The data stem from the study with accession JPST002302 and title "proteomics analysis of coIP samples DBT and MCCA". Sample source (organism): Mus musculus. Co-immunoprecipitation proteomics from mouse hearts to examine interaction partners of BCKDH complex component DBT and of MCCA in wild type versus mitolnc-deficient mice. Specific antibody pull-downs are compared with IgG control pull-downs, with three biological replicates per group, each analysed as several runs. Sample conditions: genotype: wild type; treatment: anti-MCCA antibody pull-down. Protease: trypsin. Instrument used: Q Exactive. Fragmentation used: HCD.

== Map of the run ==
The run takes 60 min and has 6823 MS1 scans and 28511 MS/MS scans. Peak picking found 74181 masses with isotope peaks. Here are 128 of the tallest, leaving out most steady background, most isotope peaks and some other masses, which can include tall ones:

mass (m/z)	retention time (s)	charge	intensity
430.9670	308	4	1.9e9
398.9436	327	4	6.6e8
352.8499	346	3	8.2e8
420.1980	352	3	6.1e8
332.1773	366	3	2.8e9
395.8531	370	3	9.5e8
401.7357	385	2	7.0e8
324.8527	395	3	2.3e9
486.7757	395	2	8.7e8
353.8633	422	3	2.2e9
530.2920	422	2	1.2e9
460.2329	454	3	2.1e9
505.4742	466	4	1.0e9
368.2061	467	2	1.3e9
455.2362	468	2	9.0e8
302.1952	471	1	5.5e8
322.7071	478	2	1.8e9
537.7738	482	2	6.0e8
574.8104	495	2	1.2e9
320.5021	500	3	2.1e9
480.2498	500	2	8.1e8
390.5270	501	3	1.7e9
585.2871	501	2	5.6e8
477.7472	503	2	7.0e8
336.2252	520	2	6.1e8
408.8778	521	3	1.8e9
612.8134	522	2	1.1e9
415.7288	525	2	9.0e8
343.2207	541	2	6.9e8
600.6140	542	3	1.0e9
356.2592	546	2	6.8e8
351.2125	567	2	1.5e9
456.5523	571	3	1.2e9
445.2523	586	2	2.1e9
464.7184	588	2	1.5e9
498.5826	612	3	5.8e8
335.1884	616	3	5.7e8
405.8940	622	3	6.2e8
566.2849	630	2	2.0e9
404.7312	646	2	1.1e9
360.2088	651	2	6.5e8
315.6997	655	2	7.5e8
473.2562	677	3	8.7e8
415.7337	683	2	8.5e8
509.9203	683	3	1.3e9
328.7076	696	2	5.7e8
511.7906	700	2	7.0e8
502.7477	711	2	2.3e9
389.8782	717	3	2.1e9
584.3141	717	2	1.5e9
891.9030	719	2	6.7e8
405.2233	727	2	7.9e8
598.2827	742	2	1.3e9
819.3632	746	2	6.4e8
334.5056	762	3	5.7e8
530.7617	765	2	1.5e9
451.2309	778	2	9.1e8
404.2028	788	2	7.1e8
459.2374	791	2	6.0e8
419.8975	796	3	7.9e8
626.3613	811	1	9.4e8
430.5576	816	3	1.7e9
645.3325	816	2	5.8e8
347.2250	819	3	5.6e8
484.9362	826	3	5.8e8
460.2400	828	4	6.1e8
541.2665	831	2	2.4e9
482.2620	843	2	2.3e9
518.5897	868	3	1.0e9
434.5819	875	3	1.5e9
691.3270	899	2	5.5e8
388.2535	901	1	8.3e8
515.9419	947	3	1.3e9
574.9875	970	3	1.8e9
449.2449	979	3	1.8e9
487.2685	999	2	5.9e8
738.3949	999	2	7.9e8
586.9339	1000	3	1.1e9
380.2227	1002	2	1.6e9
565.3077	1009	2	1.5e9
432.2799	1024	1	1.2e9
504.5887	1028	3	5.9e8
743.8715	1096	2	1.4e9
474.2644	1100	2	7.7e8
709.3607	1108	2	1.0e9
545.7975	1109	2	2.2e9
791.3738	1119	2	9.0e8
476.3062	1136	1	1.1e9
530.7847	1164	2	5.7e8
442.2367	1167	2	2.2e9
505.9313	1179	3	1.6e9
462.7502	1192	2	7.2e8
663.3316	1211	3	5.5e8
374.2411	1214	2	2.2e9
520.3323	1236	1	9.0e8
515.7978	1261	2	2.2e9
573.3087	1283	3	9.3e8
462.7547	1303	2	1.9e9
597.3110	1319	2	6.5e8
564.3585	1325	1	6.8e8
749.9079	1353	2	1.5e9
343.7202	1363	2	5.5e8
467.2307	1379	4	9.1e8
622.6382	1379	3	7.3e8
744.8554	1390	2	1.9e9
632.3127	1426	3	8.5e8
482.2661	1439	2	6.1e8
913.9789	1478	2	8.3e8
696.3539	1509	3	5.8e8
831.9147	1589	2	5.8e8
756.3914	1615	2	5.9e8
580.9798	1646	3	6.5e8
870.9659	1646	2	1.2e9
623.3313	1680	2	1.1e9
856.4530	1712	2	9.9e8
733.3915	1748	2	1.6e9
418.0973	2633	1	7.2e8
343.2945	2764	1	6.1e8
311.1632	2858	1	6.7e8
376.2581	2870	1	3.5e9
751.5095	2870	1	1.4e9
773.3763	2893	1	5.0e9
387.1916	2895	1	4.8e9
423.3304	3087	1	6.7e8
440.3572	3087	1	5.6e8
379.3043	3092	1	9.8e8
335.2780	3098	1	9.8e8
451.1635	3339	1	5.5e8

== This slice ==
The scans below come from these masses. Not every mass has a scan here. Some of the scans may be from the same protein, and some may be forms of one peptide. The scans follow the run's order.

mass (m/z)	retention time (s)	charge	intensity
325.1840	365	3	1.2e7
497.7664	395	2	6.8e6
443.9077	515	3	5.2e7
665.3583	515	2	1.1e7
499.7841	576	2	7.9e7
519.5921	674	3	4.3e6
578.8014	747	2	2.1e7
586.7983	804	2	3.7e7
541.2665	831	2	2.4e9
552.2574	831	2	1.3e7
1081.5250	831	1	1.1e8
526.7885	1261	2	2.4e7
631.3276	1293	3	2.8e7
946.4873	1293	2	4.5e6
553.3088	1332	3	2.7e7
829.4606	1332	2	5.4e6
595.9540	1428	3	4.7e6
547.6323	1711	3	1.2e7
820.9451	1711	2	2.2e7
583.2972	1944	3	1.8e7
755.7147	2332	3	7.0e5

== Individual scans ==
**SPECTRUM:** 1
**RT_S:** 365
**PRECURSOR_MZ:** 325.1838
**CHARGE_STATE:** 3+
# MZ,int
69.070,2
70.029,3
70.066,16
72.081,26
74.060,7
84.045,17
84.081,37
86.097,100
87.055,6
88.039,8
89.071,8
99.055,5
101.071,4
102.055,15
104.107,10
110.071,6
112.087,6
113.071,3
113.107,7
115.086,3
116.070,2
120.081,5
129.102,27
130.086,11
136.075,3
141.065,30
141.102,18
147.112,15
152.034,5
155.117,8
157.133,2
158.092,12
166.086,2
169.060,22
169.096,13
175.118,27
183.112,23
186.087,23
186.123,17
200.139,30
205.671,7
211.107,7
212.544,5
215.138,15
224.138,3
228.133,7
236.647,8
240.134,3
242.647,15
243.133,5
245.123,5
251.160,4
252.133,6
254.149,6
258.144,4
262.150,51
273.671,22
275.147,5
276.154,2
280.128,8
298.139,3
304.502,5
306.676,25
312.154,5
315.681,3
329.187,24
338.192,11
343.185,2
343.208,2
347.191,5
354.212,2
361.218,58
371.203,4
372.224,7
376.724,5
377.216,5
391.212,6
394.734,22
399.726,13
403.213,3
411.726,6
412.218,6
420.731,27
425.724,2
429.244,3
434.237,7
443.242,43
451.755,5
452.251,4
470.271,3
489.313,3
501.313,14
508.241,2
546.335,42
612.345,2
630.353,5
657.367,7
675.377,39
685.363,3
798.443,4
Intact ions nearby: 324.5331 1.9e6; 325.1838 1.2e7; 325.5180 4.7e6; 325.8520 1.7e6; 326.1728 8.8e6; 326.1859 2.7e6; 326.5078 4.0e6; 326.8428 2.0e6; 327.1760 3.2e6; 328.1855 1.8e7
Best candidate: ANLEK[+57.0215]VSR
How sure: 90%
Fragment ions: 86.097 -> imm(L/I); 361.218 -> y3; 262.150 -> y2; 443.242 -> y7-NH3++; 546.335 -> y4; 675.377 -> y5; 200.139 -> int(NL-CO); 175.118 -> y1; 72.081 -> imm(V); 329.187 -> y5-H2O++; 186.087 -> b2; 394.734 -> y6++; 273.671 -> y4++; 169.060 -> b2-NH3; 84.045 -> imm(E-H2O); 215.138 -> int(LE-CO); 102.055 -> imm(E); 158.092 -> a2; 338.192 -> y5++; 372.224 -> int(K[+57.0215]VS); 657.367 -> y5-H2O; 228.133 -> int(NL); 87.055 -> imm(N); 391.212 -> b7-H2O++; 112.087 -> imm(R-NH3); 243.133 -> int(LE); 451.755 -> y7++; 245.123 -> y2-NH3; 354.212 -> int(K[+57.0215]VS-H2O); 343.208 -> y3-H2O

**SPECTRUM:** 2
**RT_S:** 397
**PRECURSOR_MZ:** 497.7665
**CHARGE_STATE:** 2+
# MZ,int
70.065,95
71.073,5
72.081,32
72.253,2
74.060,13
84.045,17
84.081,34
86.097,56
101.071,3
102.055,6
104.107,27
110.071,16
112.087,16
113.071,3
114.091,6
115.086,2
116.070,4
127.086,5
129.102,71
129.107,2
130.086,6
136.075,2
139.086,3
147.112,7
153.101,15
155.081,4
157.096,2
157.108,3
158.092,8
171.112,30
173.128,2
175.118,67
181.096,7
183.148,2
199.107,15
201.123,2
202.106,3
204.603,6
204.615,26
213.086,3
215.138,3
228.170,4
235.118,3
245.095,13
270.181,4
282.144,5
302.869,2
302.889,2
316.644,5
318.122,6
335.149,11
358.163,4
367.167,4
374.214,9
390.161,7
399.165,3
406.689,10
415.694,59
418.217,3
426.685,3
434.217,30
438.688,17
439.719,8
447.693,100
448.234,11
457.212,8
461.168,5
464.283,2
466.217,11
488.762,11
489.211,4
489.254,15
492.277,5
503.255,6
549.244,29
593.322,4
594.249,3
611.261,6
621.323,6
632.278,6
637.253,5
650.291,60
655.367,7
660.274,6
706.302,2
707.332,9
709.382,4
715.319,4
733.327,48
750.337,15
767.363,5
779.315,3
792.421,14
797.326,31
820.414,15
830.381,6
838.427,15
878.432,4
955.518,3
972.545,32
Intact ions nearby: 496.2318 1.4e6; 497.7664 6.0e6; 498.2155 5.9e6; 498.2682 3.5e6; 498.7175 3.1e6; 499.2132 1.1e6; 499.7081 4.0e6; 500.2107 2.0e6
Best candidate: VKLEEAQR plus a sodium ion in place of a proton (+21.982 Da), site not determined
How sure: 90%
Fragment ions: 175.118 -> y1; 86.097 -> imm(L/I); 84.081 -> imm(K-NH3); 72.081 -> imm(V); 84.045 -> imm(E-H2O); 112.087 -> imm(R-NH3); 489.254 -> p-NH3++; 820.414 -> b7; 750.337 -> y6-NH3; 792.421 -> a7; 448.234 -> y7++; 488.762 -> p-H2O++; 374.214 -> y3; 158.092 -> y1-NH3; 439.719 -> y7-NH3++; 621.323 -> b5; 102.055 -> imm(E); 503.255 -> y4; 767.363 -> y6; 492.277 -> b4; 637.253 -> y5-NH3; 593.322 -> a5; 228.170 -> b2; 878.432 -> y7-NH3; 101.071 -> imm(Q); 157.108 -> y1-H2O; 464.283 -> a4

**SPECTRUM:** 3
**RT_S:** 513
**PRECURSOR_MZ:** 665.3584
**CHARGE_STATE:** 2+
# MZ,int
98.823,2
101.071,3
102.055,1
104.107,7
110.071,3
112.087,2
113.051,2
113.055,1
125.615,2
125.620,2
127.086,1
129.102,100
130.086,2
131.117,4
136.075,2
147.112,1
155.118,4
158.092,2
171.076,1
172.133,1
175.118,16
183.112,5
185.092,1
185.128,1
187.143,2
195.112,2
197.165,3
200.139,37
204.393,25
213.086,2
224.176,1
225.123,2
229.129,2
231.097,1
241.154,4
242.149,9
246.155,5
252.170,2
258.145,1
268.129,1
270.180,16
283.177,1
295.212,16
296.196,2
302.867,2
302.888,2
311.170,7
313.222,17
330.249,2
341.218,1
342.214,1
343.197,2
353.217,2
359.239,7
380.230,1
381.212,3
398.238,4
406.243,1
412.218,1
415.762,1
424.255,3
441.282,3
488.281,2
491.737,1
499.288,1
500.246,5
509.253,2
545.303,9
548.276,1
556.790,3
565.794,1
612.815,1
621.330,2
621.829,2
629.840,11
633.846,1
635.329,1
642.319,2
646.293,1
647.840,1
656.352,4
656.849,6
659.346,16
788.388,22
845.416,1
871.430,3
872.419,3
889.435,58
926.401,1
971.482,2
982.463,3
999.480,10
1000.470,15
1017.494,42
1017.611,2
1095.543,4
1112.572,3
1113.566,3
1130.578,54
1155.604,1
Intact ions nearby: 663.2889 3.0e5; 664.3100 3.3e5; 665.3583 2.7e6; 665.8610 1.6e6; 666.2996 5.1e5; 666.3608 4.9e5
Best candidate: AKLQTENGELAR
How sure: 99%
Fragment ions: 889.435 -> y8; 1130.578 -> y10; 1017.494 -> y9; 200.139 -> b2; 788.388 -> y7; 313.222 -> b3; 659.346 -> y6; 175.118 -> y1; 295.212 -> b3-H2O; 1000.470 -> y9-NH3; 629.840 -> y11++; 999.480 -> y9-H2O; 242.149 -> int(LQ); 545.303 -> y5; 359.239 -> y3; 656.849 -> p-NH3++; 183.112 -> b2-NH3; 500.246 -> y9-H2O++; 246.155 -> y2; 656.352 -> p-H2O++; 441.282 -> b4; 556.790 -> y10-H2O++; 424.255 -> b4-NH3; 1113.566 -> y10-H2O isotope; 101.071 -> imm(Q); 871.430 -> y8-H2O; 1112.572 -> y10-H2O; 642.319 -> y6-NH3; 296.196 -> b3-NH3; 488.281 -> y4; 229.129 -> y2-NH3; 213.086 -> int(TE-H2O); 158.092 -> y1-NH3; 621.829 -> y11-NH3++ isotope; 621.330 -> y11-NH3++; 112.087 -> imm(R-NH3); 509.253 -> y9++; 343.197 -> int(LQT); 971.482 -> b9; 565.794 -> y10++; 185.128 -> int(LA); 102.055 -> imm(E); 1155.604 -> b11; 231.097 -> int(TE); 342.214 -> y3-NH3

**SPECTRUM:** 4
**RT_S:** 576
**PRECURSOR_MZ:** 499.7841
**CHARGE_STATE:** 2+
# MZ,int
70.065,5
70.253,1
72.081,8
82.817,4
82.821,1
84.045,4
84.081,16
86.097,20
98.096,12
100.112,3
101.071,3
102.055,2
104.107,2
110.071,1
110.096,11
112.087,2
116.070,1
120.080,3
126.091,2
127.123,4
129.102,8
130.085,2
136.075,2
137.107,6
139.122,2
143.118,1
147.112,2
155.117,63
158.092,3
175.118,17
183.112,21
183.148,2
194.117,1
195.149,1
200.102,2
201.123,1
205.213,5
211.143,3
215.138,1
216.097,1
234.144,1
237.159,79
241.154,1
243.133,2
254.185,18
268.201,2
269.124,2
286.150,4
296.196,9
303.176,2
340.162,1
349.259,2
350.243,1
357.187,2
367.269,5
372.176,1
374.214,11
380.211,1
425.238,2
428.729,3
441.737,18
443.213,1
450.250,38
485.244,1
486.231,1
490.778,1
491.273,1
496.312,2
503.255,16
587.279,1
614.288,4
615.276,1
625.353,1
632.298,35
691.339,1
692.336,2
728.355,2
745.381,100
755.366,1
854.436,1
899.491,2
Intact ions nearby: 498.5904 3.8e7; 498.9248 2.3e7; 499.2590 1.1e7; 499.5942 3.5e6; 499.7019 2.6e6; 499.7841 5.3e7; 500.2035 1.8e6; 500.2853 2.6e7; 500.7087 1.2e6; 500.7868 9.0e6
Relative to scan 2, the neutral mass is about 4.04 Da heavier. Recurring here: that scan's y1, y3 and y4. Moved by the same mass: that scan's b4 to 496.312, b5 to 625.353.
Best candidate: [+26.0157]-VKLEEAQR
How sure: 70%
Fragment ions: 745.381 -> y6; 237.159 -> b2-NH3; 632.298 -> y5; 86.097 -> imm(L/I); 254.185 -> b2; 175.118 -> y1; 503.255 -> y4; 84.081 -> imm(K-NH3); 98.096 -> a1; 374.214 -> y3; 72.081 -> imm(V); 367.269 -> b3; 286.150 -> y2-NH3; 84.045 -> imm(E-H2O); 614.288 -> y5-H2O; 158.092 -> y1-NH3; 101.071 -> imm(Q); 428.729 -> y7-NH3++; 126.091 -> b1; 349.259 -> b3-H2O; 728.355 -> y6-NH3; 112.087 -> imm(R-NH3); 357.187 -> y3-NH3; 243.133 -> int(LE); 102.055 -> imm(E); 303.176 -> y2; 200.102 -> int(AQ); 496.312 -> b4; 491.273 -> p-NH3++; 372.176 -> int(LEE); 625.353 -> b5; 615.276 -> y5-NH3; 215.138 -> int(LE-CO); 443.213 -> int(LEEA); 490.778 -> p-H2O++; 485.244 -> y4-H2O; 350.243 -> b3-NH3; 486.231 -> y4-NH3

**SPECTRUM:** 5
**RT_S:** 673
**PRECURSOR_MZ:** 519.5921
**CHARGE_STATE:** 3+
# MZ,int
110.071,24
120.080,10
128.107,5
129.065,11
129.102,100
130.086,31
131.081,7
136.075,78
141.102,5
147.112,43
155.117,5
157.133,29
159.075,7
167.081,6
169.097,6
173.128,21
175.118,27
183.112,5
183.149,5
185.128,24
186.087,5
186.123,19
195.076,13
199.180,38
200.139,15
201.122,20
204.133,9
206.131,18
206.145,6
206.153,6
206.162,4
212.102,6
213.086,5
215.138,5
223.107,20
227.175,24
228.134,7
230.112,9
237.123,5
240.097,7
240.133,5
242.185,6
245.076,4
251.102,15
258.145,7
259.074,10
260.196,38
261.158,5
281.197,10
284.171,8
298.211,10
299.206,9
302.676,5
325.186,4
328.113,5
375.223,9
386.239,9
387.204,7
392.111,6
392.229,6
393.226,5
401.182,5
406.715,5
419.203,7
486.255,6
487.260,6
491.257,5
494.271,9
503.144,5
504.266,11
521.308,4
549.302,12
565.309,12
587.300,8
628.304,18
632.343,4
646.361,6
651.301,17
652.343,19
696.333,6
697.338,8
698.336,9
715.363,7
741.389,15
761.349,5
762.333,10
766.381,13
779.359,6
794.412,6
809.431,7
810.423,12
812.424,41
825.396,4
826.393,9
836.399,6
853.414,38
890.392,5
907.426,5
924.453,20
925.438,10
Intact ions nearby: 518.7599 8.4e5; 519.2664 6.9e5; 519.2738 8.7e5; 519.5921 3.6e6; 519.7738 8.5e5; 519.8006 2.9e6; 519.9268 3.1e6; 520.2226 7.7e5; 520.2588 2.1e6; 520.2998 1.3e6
Best candidate: GKLSYTQQM[+15.9949]EDLK
How sure: 99%
Fragment ions: 129.102 -> y1-H2O; 136.075 -> imm(Y); 147.112 -> y1; 260.196 -> y2; 130.086 -> y1-NH3; 186.123 -> b2; 651.301 -> y5; 549.302 -> b5; 504.266 -> y4; 281.197 -> b3-H2O; 762.333 -> y6-NH3; 299.206 -> b3; 375.223 -> y3; 386.239 -> b4; 587.300 -> y5-CH4SO; 715.363 -> y6-CH4SO; 392.111 -> int(M[+15.9949]ED); 779.359 -> y6; 242.185 -> y2-H2O; 486.255 -> y4-H2O; 169.097 -> b2-NH3; 141.102 -> b3-H2O++; 890.392 -> y7-NH3; 761.349 -> y6-H2O; 521.308 -> a5; 632.343 -> b6-H2O
Probably mixed in: IASNSATAFR (2+, m/z 519.27): 175.118 -> y1; 185.128 -> b2; 393.226 -> y3; 494.271 -> y4; 565.309 -> y5; 652.343 -> y6; 766.381 -> y7; 853.414 -> y8; 924.453 -> y9

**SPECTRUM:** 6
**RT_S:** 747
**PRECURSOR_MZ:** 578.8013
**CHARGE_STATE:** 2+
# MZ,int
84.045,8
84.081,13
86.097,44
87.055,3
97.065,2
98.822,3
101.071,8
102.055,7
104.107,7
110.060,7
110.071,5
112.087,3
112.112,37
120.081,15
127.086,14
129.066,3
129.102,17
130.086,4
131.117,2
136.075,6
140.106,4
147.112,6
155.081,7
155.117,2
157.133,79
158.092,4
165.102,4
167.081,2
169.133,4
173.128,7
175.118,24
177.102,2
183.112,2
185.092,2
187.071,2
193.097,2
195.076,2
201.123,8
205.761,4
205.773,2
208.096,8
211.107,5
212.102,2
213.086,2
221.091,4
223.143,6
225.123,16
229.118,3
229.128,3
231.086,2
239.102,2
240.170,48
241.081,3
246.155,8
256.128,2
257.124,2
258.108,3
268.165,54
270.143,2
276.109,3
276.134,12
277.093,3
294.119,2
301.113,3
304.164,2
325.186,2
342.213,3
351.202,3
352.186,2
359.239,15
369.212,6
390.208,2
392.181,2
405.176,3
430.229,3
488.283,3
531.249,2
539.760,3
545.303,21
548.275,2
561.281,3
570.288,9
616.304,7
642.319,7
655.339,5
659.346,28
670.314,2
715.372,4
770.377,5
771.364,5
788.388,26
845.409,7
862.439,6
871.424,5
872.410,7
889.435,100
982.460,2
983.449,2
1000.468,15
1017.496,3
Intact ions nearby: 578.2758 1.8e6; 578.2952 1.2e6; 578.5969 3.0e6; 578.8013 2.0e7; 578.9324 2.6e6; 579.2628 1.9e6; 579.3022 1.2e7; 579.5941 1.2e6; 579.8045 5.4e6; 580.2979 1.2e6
Relative to scan 3, the neutral mass is about 173.11 Da lighter. Shared peaks include that scan's y2, y3, y4, y5, y6, y7, y8 and y9. Shifted by that mass: scan 3's b3 to 140.106 (b1 here), b4 to 268.165 (b2 here).
Best candidate: [+26.0157]-LQTENGELAR
How sure: 85%
Fragment ions: 889.435 -> y8; 268.165 -> b2; 240.170 -> a2; 86.097 -> imm(L/I); 112.112 -> a1; 659.346 -> y6; 788.388 -> y7; 175.118 -> y1; 545.303 -> y5; 359.239 -> y3; 1000.468 -> y9-NH3; 570.288 -> p-NH3++; 84.045 -> imm(E-H2O); 246.155 -> y2; 101.071 -> imm(Q); 102.055 -> imm(E); 872.410 -> y8-NH3; 642.319 -> y6-NH3; 369.212 -> b3; 771.364 -> y7-NH3; 770.377 -> y7-H2O; 871.424 -> y8-H2O; 140.106 -> b1; 158.092 -> y1-NH3; 488.283 -> y4; 87.055 -> imm(N); 1017.496 -> y9; 342.213 -> y3-NH3; 229.128 -> y2-NH3; 351.202 -> b3-H2O; 112.087 -> imm(R-NH3); 301.113 -> int(ENG); 352.186 -> b3-NH3; 187.071 -> int(GE)

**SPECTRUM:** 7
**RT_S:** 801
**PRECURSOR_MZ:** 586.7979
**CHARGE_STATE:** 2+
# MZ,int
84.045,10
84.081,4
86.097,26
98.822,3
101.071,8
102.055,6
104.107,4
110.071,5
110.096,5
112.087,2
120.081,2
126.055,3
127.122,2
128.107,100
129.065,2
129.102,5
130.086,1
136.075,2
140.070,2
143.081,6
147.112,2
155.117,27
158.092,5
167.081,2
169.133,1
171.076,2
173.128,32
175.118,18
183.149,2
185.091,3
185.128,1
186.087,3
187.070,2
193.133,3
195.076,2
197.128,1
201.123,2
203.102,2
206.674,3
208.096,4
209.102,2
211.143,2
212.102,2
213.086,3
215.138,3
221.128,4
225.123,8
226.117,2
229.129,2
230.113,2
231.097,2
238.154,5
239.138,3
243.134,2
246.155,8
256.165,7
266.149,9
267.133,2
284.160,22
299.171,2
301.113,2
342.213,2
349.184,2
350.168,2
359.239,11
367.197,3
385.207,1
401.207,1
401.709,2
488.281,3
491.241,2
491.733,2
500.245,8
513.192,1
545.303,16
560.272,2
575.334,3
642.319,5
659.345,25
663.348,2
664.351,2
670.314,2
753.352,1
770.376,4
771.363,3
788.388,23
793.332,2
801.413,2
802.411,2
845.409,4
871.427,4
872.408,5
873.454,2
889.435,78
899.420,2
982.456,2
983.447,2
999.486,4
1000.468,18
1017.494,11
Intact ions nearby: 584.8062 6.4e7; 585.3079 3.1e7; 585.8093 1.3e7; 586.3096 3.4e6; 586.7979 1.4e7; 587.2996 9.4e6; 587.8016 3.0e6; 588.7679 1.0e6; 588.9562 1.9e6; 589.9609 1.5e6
Compared with scan 6, this peptide measures about 15.99 Da heavier. The peaks in common include scan 6's y2, y3, y4, y5, y6, y7, y8 and y9. Moved by the same mass: that scan's b2 to 284.160, b3 to 385.207.
Best candidate: [+42.0106]-LQTENGELAR
How sure: 75%
Fragment ions: 128.107 -> a1; 889.435 -> y8; 86.097 -> imm(L/I); 659.345 -> y6; 788.388 -> y7; 284.160 -> b2; 175.118 -> y1; 1000.468 -> y9-NH3; 545.303 -> y5; 359.239 -> y3; 1017.494 -> y9; 84.045 -> imm(E-H2O); 266.149 -> b2-H2O; 101.071 -> imm(Q); 225.123 -> int(EL-H2O); 246.155 -> y2; 500.245 -> y9-H2O++; 256.165 -> a2; 102.055 -> imm(E); 642.319 -> y6-NH3; 158.092 -> y1-NH3; 872.408 -> y8-NH3; 770.376 -> y7-H2O; 999.486 -> y9-H2O; 871.427 -> y8-H2O; 213.086 -> int(TE-H2O); 771.363 -> y7-NH3; 488.281 -> y4; 367.197 -> b3-H2O; 215.138 -> int(EL-CO); 231.097 -> int(TE); 342.213 -> y3-NH3; 212.102 -> int(QT-H2O); 301.113 -> int(ENG); 267.133 -> b2-NH3; 243.134 -> int(EL); 229.129 -> y2-NH3; 112.087 -> imm(R-NH3); 187.070 -> int(GE); 203.102 -> int(TE-CO); 230.113 -> int(QT); 385.207 -> b3; 185.128 -> int(LA)

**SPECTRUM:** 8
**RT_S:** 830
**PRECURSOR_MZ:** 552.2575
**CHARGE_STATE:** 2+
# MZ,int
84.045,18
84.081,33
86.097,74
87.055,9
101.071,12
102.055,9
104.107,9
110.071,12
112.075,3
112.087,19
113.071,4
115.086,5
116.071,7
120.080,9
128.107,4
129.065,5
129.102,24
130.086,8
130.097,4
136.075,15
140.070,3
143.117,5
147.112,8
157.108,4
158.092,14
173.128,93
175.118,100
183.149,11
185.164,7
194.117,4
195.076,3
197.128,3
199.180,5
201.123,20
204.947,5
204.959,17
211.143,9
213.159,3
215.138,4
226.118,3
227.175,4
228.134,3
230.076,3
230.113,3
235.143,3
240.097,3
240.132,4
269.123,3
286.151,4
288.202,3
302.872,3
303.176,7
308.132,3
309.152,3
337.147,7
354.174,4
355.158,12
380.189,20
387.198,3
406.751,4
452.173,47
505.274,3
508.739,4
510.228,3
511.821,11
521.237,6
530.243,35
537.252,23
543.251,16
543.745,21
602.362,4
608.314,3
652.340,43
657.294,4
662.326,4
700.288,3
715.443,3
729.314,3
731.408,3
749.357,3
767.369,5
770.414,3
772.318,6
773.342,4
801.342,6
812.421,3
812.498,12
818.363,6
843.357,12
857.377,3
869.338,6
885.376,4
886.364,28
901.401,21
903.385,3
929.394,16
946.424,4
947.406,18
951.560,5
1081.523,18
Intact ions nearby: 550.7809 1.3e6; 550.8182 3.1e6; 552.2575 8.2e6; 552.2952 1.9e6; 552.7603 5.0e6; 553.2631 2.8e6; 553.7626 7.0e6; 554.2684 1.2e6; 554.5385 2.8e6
Best candidate: no confident match

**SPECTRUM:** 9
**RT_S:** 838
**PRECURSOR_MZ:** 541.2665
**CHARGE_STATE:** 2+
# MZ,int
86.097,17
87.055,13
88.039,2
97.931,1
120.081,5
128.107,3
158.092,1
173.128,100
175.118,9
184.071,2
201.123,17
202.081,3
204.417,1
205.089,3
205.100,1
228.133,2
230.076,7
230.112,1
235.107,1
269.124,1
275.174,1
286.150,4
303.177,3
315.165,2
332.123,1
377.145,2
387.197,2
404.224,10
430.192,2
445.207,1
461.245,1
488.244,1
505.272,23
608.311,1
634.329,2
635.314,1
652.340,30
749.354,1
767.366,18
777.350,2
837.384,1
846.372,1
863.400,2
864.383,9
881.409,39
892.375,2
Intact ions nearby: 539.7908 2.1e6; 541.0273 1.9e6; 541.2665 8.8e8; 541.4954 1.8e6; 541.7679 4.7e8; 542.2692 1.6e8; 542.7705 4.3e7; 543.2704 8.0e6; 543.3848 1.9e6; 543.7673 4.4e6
Best candidate: SLNDFTTQR
How sure: 99%
Fragment ions: 173.128 -> a2; 881.409 -> y7; 652.340 -> y5; 505.272 -> y4; 767.366 -> y6; 86.097 -> imm(L/I); 201.123 -> b2; 87.055 -> imm(N); 404.224 -> y3; 175.118 -> y1; 864.383 -> y7-NH3; 230.076 -> int(ND); 120.081 -> imm(F); 286.150 -> y2-NH3; 303.177 -> y2; 202.081 -> int(ND-CO); 387.197 -> y3-NH3; 88.039 -> imm(D); 377.145 -> int(NDF); 430.192 -> b4; 863.400 -> y7-H2O; 228.133 -> int(LN); 315.165 -> b3; 634.329 -> y5-H2O; 230.112 -> int(TQ); 635.314 -> y5-NH3; 158.092 -> y1-NH3; 488.244 -> y4-NH3; 749.354 -> y6-H2O

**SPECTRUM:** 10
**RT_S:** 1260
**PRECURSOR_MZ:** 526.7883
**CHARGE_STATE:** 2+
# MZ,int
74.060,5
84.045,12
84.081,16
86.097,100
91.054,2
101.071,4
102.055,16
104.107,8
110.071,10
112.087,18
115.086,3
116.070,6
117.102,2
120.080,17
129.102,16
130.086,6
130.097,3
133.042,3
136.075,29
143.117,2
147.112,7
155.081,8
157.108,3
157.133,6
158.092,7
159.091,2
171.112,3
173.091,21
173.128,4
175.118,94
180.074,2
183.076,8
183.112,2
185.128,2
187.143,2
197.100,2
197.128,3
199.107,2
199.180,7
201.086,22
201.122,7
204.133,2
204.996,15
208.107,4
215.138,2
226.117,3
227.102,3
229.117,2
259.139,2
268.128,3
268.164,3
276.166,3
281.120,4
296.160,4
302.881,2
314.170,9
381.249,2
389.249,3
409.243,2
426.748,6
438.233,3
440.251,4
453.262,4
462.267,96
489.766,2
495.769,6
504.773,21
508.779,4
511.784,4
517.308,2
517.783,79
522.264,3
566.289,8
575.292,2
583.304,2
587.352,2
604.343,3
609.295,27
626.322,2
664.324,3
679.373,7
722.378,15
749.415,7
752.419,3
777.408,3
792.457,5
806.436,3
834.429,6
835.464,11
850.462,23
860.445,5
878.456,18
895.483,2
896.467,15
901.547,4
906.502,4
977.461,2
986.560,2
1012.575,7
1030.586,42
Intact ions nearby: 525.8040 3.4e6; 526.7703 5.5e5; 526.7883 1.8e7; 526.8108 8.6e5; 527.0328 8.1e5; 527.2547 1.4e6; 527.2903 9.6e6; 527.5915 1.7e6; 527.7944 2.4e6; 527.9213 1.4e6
Best candidate: not identified

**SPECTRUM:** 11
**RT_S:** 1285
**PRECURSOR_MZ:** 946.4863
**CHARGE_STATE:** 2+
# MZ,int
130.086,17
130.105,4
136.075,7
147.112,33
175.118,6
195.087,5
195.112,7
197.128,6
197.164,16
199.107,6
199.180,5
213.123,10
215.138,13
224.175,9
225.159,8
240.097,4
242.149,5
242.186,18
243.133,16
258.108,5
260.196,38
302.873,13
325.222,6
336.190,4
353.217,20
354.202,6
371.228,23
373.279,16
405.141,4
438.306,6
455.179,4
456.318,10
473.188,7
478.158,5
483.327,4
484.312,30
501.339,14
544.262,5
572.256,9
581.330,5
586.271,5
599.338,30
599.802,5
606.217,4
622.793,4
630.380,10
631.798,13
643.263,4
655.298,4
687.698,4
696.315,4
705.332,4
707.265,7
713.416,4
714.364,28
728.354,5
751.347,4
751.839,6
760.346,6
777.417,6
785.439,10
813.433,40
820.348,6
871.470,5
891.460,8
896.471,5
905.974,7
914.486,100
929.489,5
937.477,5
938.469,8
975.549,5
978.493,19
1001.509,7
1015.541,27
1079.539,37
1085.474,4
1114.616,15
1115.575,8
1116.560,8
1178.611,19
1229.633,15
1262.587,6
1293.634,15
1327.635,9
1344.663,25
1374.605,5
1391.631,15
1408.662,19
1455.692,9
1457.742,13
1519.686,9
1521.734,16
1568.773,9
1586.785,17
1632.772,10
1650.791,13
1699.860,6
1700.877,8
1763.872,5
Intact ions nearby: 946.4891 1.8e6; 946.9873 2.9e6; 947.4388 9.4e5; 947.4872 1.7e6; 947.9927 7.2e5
Best candidate: KLELDDVTSNM[+15.9949]EQIIK
How sure: 99%
Fragment ions: 914.486 -> b8; 813.433 -> b7; 260.196 -> y2; 1079.539 -> y9; 147.112 -> y1; 484.312 -> b4; 599.338 -> b5; 714.364 -> b6; 1015.541 -> y9-CH4SO; 1344.663 -> y12-CH4SO; 371.228 -> b3; 353.217 -> b3-H2O; 1178.611 -> y10; 978.493 -> y8; 1408.662 -> y12; 242.186 -> b2; 130.086 -> y1-NH3; 1586.785 -> y14-CH4SO; 373.279 -> y3; 243.133 -> int(LE); 1521.734 -> y13; 1293.634 -> y11; 1391.631 -> b12; 1229.633 -> y11-CH4SO; 501.339 -> y4; 215.138 -> int(LE-CO); 1457.742 -> y13-CH4SO; 631.798 -> b11++; 1650.791 -> y14; 785.439 -> a7; 456.318 -> a4; 1632.772 -> b14; 630.380 -> y5; 224.175 -> b2-H2O; 1327.635 -> b12-CH4SO; 1519.686 -> b13; 1455.692 -> b13-CH4SO; 1568.773 -> b14-CH4SO; 891.460 -> y7; 225.159 -> b2-NH3; 1700.877 -> y15-CH4SO isotope; 473.188 -> int(ELDD); 1001.509 -> b9; 1699.860 -> y15-CH4SO; 760.346 -> b13++; 354.202 -> b3-NH3; 751.839 -> b13-NH3++; 1262.587 -> b11; 777.417 -> y6; 581.330 -> b5-H2O; 937.477 -> p-H2O++; 896.471 -> b8-H2O; 258.108 -> int(EQ); 1763.872 -> y15; 242.149 -> int(QI); 1374.605 -> b12-NH3; 478.158 -> int(SNM[+15.9949]E); 696.315 -> b12++; 240.097 -> int(EQ-H2O); 751.347 -> b13-H2O++; 713.416 -> y6-CH4SO; 483.327 -> y4-H2O; 405.141 -> int(M[+15.9949]EQ); 622.793 -> b11-H2O++

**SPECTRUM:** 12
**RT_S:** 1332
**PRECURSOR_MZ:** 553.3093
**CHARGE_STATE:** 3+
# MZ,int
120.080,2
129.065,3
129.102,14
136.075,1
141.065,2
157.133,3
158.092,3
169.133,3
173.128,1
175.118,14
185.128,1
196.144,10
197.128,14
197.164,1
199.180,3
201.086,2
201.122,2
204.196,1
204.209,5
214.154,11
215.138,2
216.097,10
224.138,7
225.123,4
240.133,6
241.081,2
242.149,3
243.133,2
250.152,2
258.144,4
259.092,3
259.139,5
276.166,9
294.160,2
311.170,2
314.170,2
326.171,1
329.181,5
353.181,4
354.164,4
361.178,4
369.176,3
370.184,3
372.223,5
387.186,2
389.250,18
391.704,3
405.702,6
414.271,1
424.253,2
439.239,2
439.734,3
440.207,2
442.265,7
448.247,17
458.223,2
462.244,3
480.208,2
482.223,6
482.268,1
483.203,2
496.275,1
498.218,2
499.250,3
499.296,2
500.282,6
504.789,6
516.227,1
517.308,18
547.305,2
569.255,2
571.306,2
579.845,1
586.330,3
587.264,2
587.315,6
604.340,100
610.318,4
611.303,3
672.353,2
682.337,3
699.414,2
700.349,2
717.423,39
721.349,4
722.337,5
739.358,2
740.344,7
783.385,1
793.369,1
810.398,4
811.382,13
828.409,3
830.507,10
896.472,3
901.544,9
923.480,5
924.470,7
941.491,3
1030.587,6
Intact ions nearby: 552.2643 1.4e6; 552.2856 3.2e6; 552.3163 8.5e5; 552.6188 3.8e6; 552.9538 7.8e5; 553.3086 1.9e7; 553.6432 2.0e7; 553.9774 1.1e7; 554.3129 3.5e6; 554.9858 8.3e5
Best candidate: QLEEKEALISQLTR
How sure: 99%
Fragment ions: 604.340 -> y5; 717.423 -> y6; 389.250 -> y3; 517.308 -> y4; 175.118 -> y1; 197.128 -> int(LT-H2O); 811.382 -> b7-NH3; 214.154 -> a2; 216.097 -> int(SQ); 830.507 -> y7; 901.544 -> y8; 276.166 -> y2; 924.470 -> b8-NH3; 740.344 -> b6-NH3; 224.138 -> b2-H2O; 442.265 -> int(KEAL); 240.133 -> int(EK-H2O); 482.223 -> b4-H2O; 500.282 -> y4-NH3; 1030.587 -> y9; 587.315 -> y5-NH3; 405.702 -> b7-H2O++; 329.181 -> int(KEA); 372.223 -> y3-NH3; 259.139 -> y2-NH3; 923.480 -> b8-H2O; 610.318 -> b5-H2O; 225.123 -> b2-NH3; 810.398 -> b7-H2O; 353.181 -> b3-H2O; 354.164 -> b3-NH3; 258.144 -> int(EK); 586.330 -> y5-H2O; 462.244 -> b8-H2O++; 242.149 -> b2; 259.092 -> int(EE); 157.133 -> int(AL-CO); 828.409 -> b7; 611.303 -> b5-NH3; 369.176 -> int(EEK-H2O); 370.184 -> b6-H2O++; 158.092 -> y1-NH3; 941.491 -> b8; 201.086 -> int(EA); 571.306 -> b10++; 241.081 -> int(EE-H2O); 483.203 -> b4-NH3; 215.138 -> int(LT); 499.296 -> y4-H2O; 250.152 -> y4-H2O++; 311.170 -> int(KEA-H2O); 387.186 -> int(EEK); 739.358 -> b6-H2O; 314.170 -> int(EAL); 201.122 -> int(IS); 699.414 -> y6-H2O; 294.160 -> y5-NH3++; 547.305 -> p-H2O+++; 458.223 -> int(EKEA); 243.133 -> int(LE); 579.845 -> y10++; 516.227 -> int(EEKE); 185.128 -> int(AL); 173.128 -> int(IS-CO)

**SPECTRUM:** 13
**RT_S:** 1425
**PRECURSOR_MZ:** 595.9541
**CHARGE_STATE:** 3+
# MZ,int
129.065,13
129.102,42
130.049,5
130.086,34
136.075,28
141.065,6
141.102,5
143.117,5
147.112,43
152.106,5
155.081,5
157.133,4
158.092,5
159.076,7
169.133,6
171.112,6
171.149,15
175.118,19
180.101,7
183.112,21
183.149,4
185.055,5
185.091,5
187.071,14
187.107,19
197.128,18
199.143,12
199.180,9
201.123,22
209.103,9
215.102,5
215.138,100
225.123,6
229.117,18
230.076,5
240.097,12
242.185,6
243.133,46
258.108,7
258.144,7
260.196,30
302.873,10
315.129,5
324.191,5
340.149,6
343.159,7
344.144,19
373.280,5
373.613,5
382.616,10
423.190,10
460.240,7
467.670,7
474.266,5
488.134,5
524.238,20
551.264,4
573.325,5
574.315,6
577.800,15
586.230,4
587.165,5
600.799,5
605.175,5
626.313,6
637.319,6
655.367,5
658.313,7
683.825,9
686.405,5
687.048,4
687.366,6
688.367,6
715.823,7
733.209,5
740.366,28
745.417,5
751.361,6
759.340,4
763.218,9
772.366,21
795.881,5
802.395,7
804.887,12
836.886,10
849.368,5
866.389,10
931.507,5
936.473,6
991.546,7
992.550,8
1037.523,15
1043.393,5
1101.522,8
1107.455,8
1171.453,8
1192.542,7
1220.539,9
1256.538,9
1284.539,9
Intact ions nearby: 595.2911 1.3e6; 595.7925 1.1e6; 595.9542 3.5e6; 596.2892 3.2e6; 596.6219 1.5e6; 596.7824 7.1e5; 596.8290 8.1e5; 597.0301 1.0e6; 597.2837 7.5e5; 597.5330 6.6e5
Against scan 11, the neutral mass is about 106.12 Da lighter. Shared peaks include that scan's y1, y2 and y3.
Best candidate: LELDDVTSNM[+15.9949]EQIIK with a sodium ion in place of a proton (+21.982 Da); the site is not settled
How sure: 90%
Fragment ions: 215.138 -> a2; 243.133 -> b2; 147.112 -> y1; 129.102 -> y1-H2O; 130.086 -> y1-NH3; 260.196 -> y2; 740.366 -> y13-CH4SO++; 772.366 -> y13++; 344.144 -> int(LDD); 1037.523 -> y9-CH4SO; 804.887 -> y14-CH4SO++; 836.886 -> y14++; 683.825 -> y12-CH4SO++; 1101.522 -> y9; 658.313 -> y11++; 715.823 -> y12++; 936.473 -> y8-CH4SO; 626.313 -> y11-CH4SO++; 225.123 -> b2-H2O; 242.185 -> y2-H2O; 600.799 -> y10++; 373.280 -> y3; 551.264 -> y9++

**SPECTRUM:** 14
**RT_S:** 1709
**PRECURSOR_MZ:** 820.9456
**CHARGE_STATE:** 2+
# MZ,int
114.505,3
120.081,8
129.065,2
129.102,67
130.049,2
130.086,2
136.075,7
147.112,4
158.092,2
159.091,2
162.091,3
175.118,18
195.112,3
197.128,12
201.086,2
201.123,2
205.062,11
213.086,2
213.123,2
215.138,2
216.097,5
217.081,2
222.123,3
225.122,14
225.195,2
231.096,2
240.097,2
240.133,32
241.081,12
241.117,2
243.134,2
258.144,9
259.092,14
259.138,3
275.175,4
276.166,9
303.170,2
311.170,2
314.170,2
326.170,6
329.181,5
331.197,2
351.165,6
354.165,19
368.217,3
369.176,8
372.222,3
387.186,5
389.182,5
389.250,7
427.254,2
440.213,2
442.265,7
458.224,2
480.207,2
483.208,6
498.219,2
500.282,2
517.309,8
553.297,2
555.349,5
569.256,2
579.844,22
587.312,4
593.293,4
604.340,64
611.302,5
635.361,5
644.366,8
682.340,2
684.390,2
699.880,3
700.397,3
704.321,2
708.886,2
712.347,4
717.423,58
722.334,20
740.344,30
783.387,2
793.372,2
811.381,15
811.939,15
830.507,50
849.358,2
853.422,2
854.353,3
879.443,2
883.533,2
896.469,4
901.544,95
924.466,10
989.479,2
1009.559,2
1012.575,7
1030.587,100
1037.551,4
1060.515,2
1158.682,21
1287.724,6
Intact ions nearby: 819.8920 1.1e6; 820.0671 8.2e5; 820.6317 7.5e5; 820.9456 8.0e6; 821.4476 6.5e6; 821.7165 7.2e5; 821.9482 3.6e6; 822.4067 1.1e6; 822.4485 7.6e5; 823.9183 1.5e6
Relative to scan 12, this peptide measures about 17.03 Da lighter. Recurring here: that scan's y3, y4, y5, y6, y7, y8, y9 and y10++. Shifted by that mass: scan 12's b2 to 225.122, b7 to 811.381, b8 to 924.466.
Best candidate: [-17.0265]-QLEEKEALISQLTR
How sure: 99%
Fragment ions: 1030.587 -> y9; 901.544 -> y8; 604.340 -> y5; 717.423 -> y6; 830.507 -> y7; 240.133 -> int(EK-H2O); 740.344 -> b6; 579.844 -> y10++; 1158.682 -> y10; 722.334 -> b6-H2O; 354.165 -> b3; 175.118 -> y1; 811.381 -> b7; 811.939 -> p-H2O++; 259.092 -> int(EE); 225.122 -> b2; 241.081 -> int(EE-H2O); 197.128 -> a2; 924.466 -> b8; 276.166 -> y2; 258.144 -> int(EK); 517.309 -> y4; 644.366 -> y11++; 369.176 -> int(EEK-H2O); 389.250 -> y3; 1012.575 -> y9-H2O; 442.265 -> int(KEAL); 483.208 -> b4; 326.170 -> a3; 1287.724 -> y11; 329.181 -> int(KEA); 387.186 -> int(EEK); 216.097 -> int(SQ); 611.302 -> b5; 635.361 -> y11-H2O++; 593.293 -> b5-H2O; 1037.551 -> b9; 896.469 -> a8; 587.312 -> y5-NH3; 712.347 -> a6; 259.138 -> y2-NH3; 699.880 -> y12-H2O++; 372.222 -> y3-NH3; 700.397 -> y6-NH3; 783.387 -> a7; 158.092 -> y1-NH3; 311.170 -> int(KEA-H2O); 314.170 -> int(EAL); 458.224 -> int(EKEA); 500.282 -> y4-NH3; 708.886 -> y12++; 201.123 -> int(IS); 883.533 -> y8-H2O; 215.138 -> int(LT); 201.086 -> int(EA); 793.372 -> b7-H2O; 243.134 -> int(LE); 427.254 -> int(EALI); 231.096 -> int(EE-CO); 1009.559 -> a9

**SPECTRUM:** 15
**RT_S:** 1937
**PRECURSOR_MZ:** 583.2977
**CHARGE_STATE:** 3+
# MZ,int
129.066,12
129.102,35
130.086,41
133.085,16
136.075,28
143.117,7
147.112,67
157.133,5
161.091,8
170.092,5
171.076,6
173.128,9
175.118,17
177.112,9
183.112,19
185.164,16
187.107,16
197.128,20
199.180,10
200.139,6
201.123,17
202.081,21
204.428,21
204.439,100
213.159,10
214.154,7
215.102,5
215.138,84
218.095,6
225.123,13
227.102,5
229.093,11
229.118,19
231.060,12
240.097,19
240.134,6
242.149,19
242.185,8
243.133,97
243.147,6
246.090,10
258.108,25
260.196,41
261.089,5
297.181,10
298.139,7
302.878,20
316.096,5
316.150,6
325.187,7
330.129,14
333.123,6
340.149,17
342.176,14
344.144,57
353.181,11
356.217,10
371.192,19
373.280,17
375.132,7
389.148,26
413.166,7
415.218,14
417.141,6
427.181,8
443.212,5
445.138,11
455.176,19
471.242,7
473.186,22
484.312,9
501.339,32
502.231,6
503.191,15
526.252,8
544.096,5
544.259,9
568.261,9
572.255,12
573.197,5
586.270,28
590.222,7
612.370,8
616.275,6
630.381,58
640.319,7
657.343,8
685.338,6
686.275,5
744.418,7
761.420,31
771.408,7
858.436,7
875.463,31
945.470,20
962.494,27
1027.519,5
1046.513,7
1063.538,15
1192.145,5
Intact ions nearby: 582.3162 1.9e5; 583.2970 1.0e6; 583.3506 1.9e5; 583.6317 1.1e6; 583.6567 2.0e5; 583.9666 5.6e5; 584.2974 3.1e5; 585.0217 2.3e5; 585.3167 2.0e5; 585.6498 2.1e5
Relative to scan 13, the neutral mass is about 37.97 Da lighter. The peaks in common include scan 13's b2, y1, y2 and y3. Moved by the same mass: scan 13's y9 to 1063.538.
Best candidate: LELDDVTSNMEQIIK
How sure: 99%
Fragment ions: 243.133 -> b2; 215.138 -> a2; 147.112 -> y1; 630.381 -> y5; 344.144 -> int(LDD); 260.196 -> y2; 130.086 -> y1-NH3; 129.102 -> y1-H2O; 501.339 -> y4; 761.420 -> y6; 875.463 -> y7; 586.270 -> b5; 962.494 -> y8; 389.148 -> int(MEQ); 473.186 -> int(ELDD); 945.470 -> y8-NH3; 371.192 -> int(EQI); 373.280 -> y3; 503.191 -> int(NMEQ); 1063.538 -> y9; 330.129 -> int(DDV); 225.123 -> b2-H2O; 353.181 -> int(EQI-H2O); 356.217 -> b3; 568.261 -> b5-H2O; 484.312 -> y4-NH3; 612.370 -> y5-H2O; 657.343 -> a6; 242.185 -> y2-H2O; 375.132 -> int(NME); 298.139 -> int(DVT-H2O); 471.242 -> b4; 1046.513 -> y9-NH3; 858.436 -> y7-NH3; 502.231 -> int(MEQI); 333.123 -> int(SNM); 685.338 -> b6; 316.150 -> int(DVT); 443.212 -> int(LDDV)

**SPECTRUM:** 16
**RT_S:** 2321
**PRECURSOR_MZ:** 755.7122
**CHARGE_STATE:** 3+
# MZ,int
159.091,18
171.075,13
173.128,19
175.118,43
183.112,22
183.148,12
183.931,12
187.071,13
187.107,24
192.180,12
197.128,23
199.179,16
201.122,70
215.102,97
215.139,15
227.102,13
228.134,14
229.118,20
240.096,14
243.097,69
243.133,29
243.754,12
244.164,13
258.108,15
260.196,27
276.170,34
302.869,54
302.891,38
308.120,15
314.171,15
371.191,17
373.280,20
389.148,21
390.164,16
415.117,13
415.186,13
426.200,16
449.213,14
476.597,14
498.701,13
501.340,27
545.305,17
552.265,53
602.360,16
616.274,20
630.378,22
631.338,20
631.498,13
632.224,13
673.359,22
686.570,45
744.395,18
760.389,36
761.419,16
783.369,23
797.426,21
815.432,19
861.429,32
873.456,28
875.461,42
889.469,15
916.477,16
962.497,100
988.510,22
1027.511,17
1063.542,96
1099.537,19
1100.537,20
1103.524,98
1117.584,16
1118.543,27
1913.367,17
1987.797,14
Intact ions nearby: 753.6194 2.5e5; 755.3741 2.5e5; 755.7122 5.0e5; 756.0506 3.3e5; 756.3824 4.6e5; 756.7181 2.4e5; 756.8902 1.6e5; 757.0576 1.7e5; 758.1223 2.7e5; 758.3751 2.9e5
Relative to scan 15, the neutral mass is about 517.24 Da heavier. The peaks in common include that scan's y2, y3, y4, y5, y6, y7, y8 and y9. Shifted by that mass: that scan's b2 to 760.389 (b6 here), b3 to 873.456 (b7 here), b5 to 1103.524 (b9 here).
Best candidate: [+26.0157]-SEFKLELDDVTSNMEQIIK
How sure: 75%
Fragment ions: 962.497 -> y8; 1103.524 -> b9; 215.102 -> a2; 1063.542 -> y9; 201.122 -> int(VT); 243.097 -> b2; 552.265 -> b9++; 875.461 -> y7; 760.389 -> b6; 276.170 -> int(FK); 243.133 -> int(LE); 873.456 -> b7; 260.196 -> y2; 501.340 -> y4; 183.112 -> int(VT-H2O); 630.378 -> y5; 988.510 -> b8; 389.148 -> int(MEQ); 373.280 -> y3; 631.338 -> b5; 229.118 -> int(LD); 173.128 -> int(VT-CO); 744.395 -> y6-NH3; 371.191 -> int(EQI); 761.419 -> y6; 390.164 -> b3; 215.139 -> int(LE-CO); 258.108 -> int(EQ); 240.096 -> int(EQ-H2O)

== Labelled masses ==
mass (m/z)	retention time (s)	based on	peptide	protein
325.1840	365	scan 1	ANLEK[+57.0215]VSR	Myh6
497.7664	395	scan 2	VKLEEAQR and a sodium ion in place of a proton (+21.982 Da), position not fixed by the fragments	Myh6
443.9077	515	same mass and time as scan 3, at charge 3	AKLQTENGELAR	Myh6
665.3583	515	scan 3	AKLQTENGELAR	Myh6
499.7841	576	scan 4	[+26.0157]-VKLEEAQR (uncertain)	Myh6, if the peptide is right
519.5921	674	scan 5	GKLSYTQQM[+15.9949]EDLK	Myh6
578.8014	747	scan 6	[+26.0157]-LQTENGELAR	Myh6
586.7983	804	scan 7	[+42.0106]-LQTENGELAR (uncertain)	Myh6, if the peptide is right
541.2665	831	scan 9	SLNDFTTQR	Myh6
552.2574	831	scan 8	not assigned	-
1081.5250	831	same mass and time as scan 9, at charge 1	SLNDFTTQR	Myh6
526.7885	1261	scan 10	not assigned	-
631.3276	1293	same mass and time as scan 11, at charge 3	KLELDDVTSNM[+15.9949]EQIIK	Myh6 (or a close relative)
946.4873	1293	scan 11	KLELDDVTSNM[+15.9949]EQIIK	Myh6 (or a close relative)
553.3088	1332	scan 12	QLEEKEALISQLTR	Myh6
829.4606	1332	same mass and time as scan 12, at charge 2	QLEEKEALISQLTR	Myh6
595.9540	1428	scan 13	LELDDVTSNM[+15.9949]EQIIK and a sodium ion in place of a proton (+21.982 Da), position not fixed by the fragments	Myh6 (or a close relative)
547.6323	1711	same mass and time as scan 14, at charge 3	[-17.0265]-QLEEKEALISQLTR	Myh6
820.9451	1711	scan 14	[-17.0265]-QLEEKEALISQLTR	Myh6
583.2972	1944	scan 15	LELDDVTSNMEQIIK	Myh6 (or a close relative)
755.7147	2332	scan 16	[+26.0157]-SEFKLELDDVTSNMEQIIK (uncertain)	Myh6 (or a close relative), if the peptide is right

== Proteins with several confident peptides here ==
- Scans 1, 2, 3, 5, 6, 9, 11, 12, 13, 14 and 15: 9 peptides of Myosin-6 (Myh6, Q02566). These scans cover residues 1227-1242, 1245-1252 and 1263-1318 of its 1938 residues. 2 of the peptides could also come from a close relative. Scans 4, 7 and 16 may belong here too.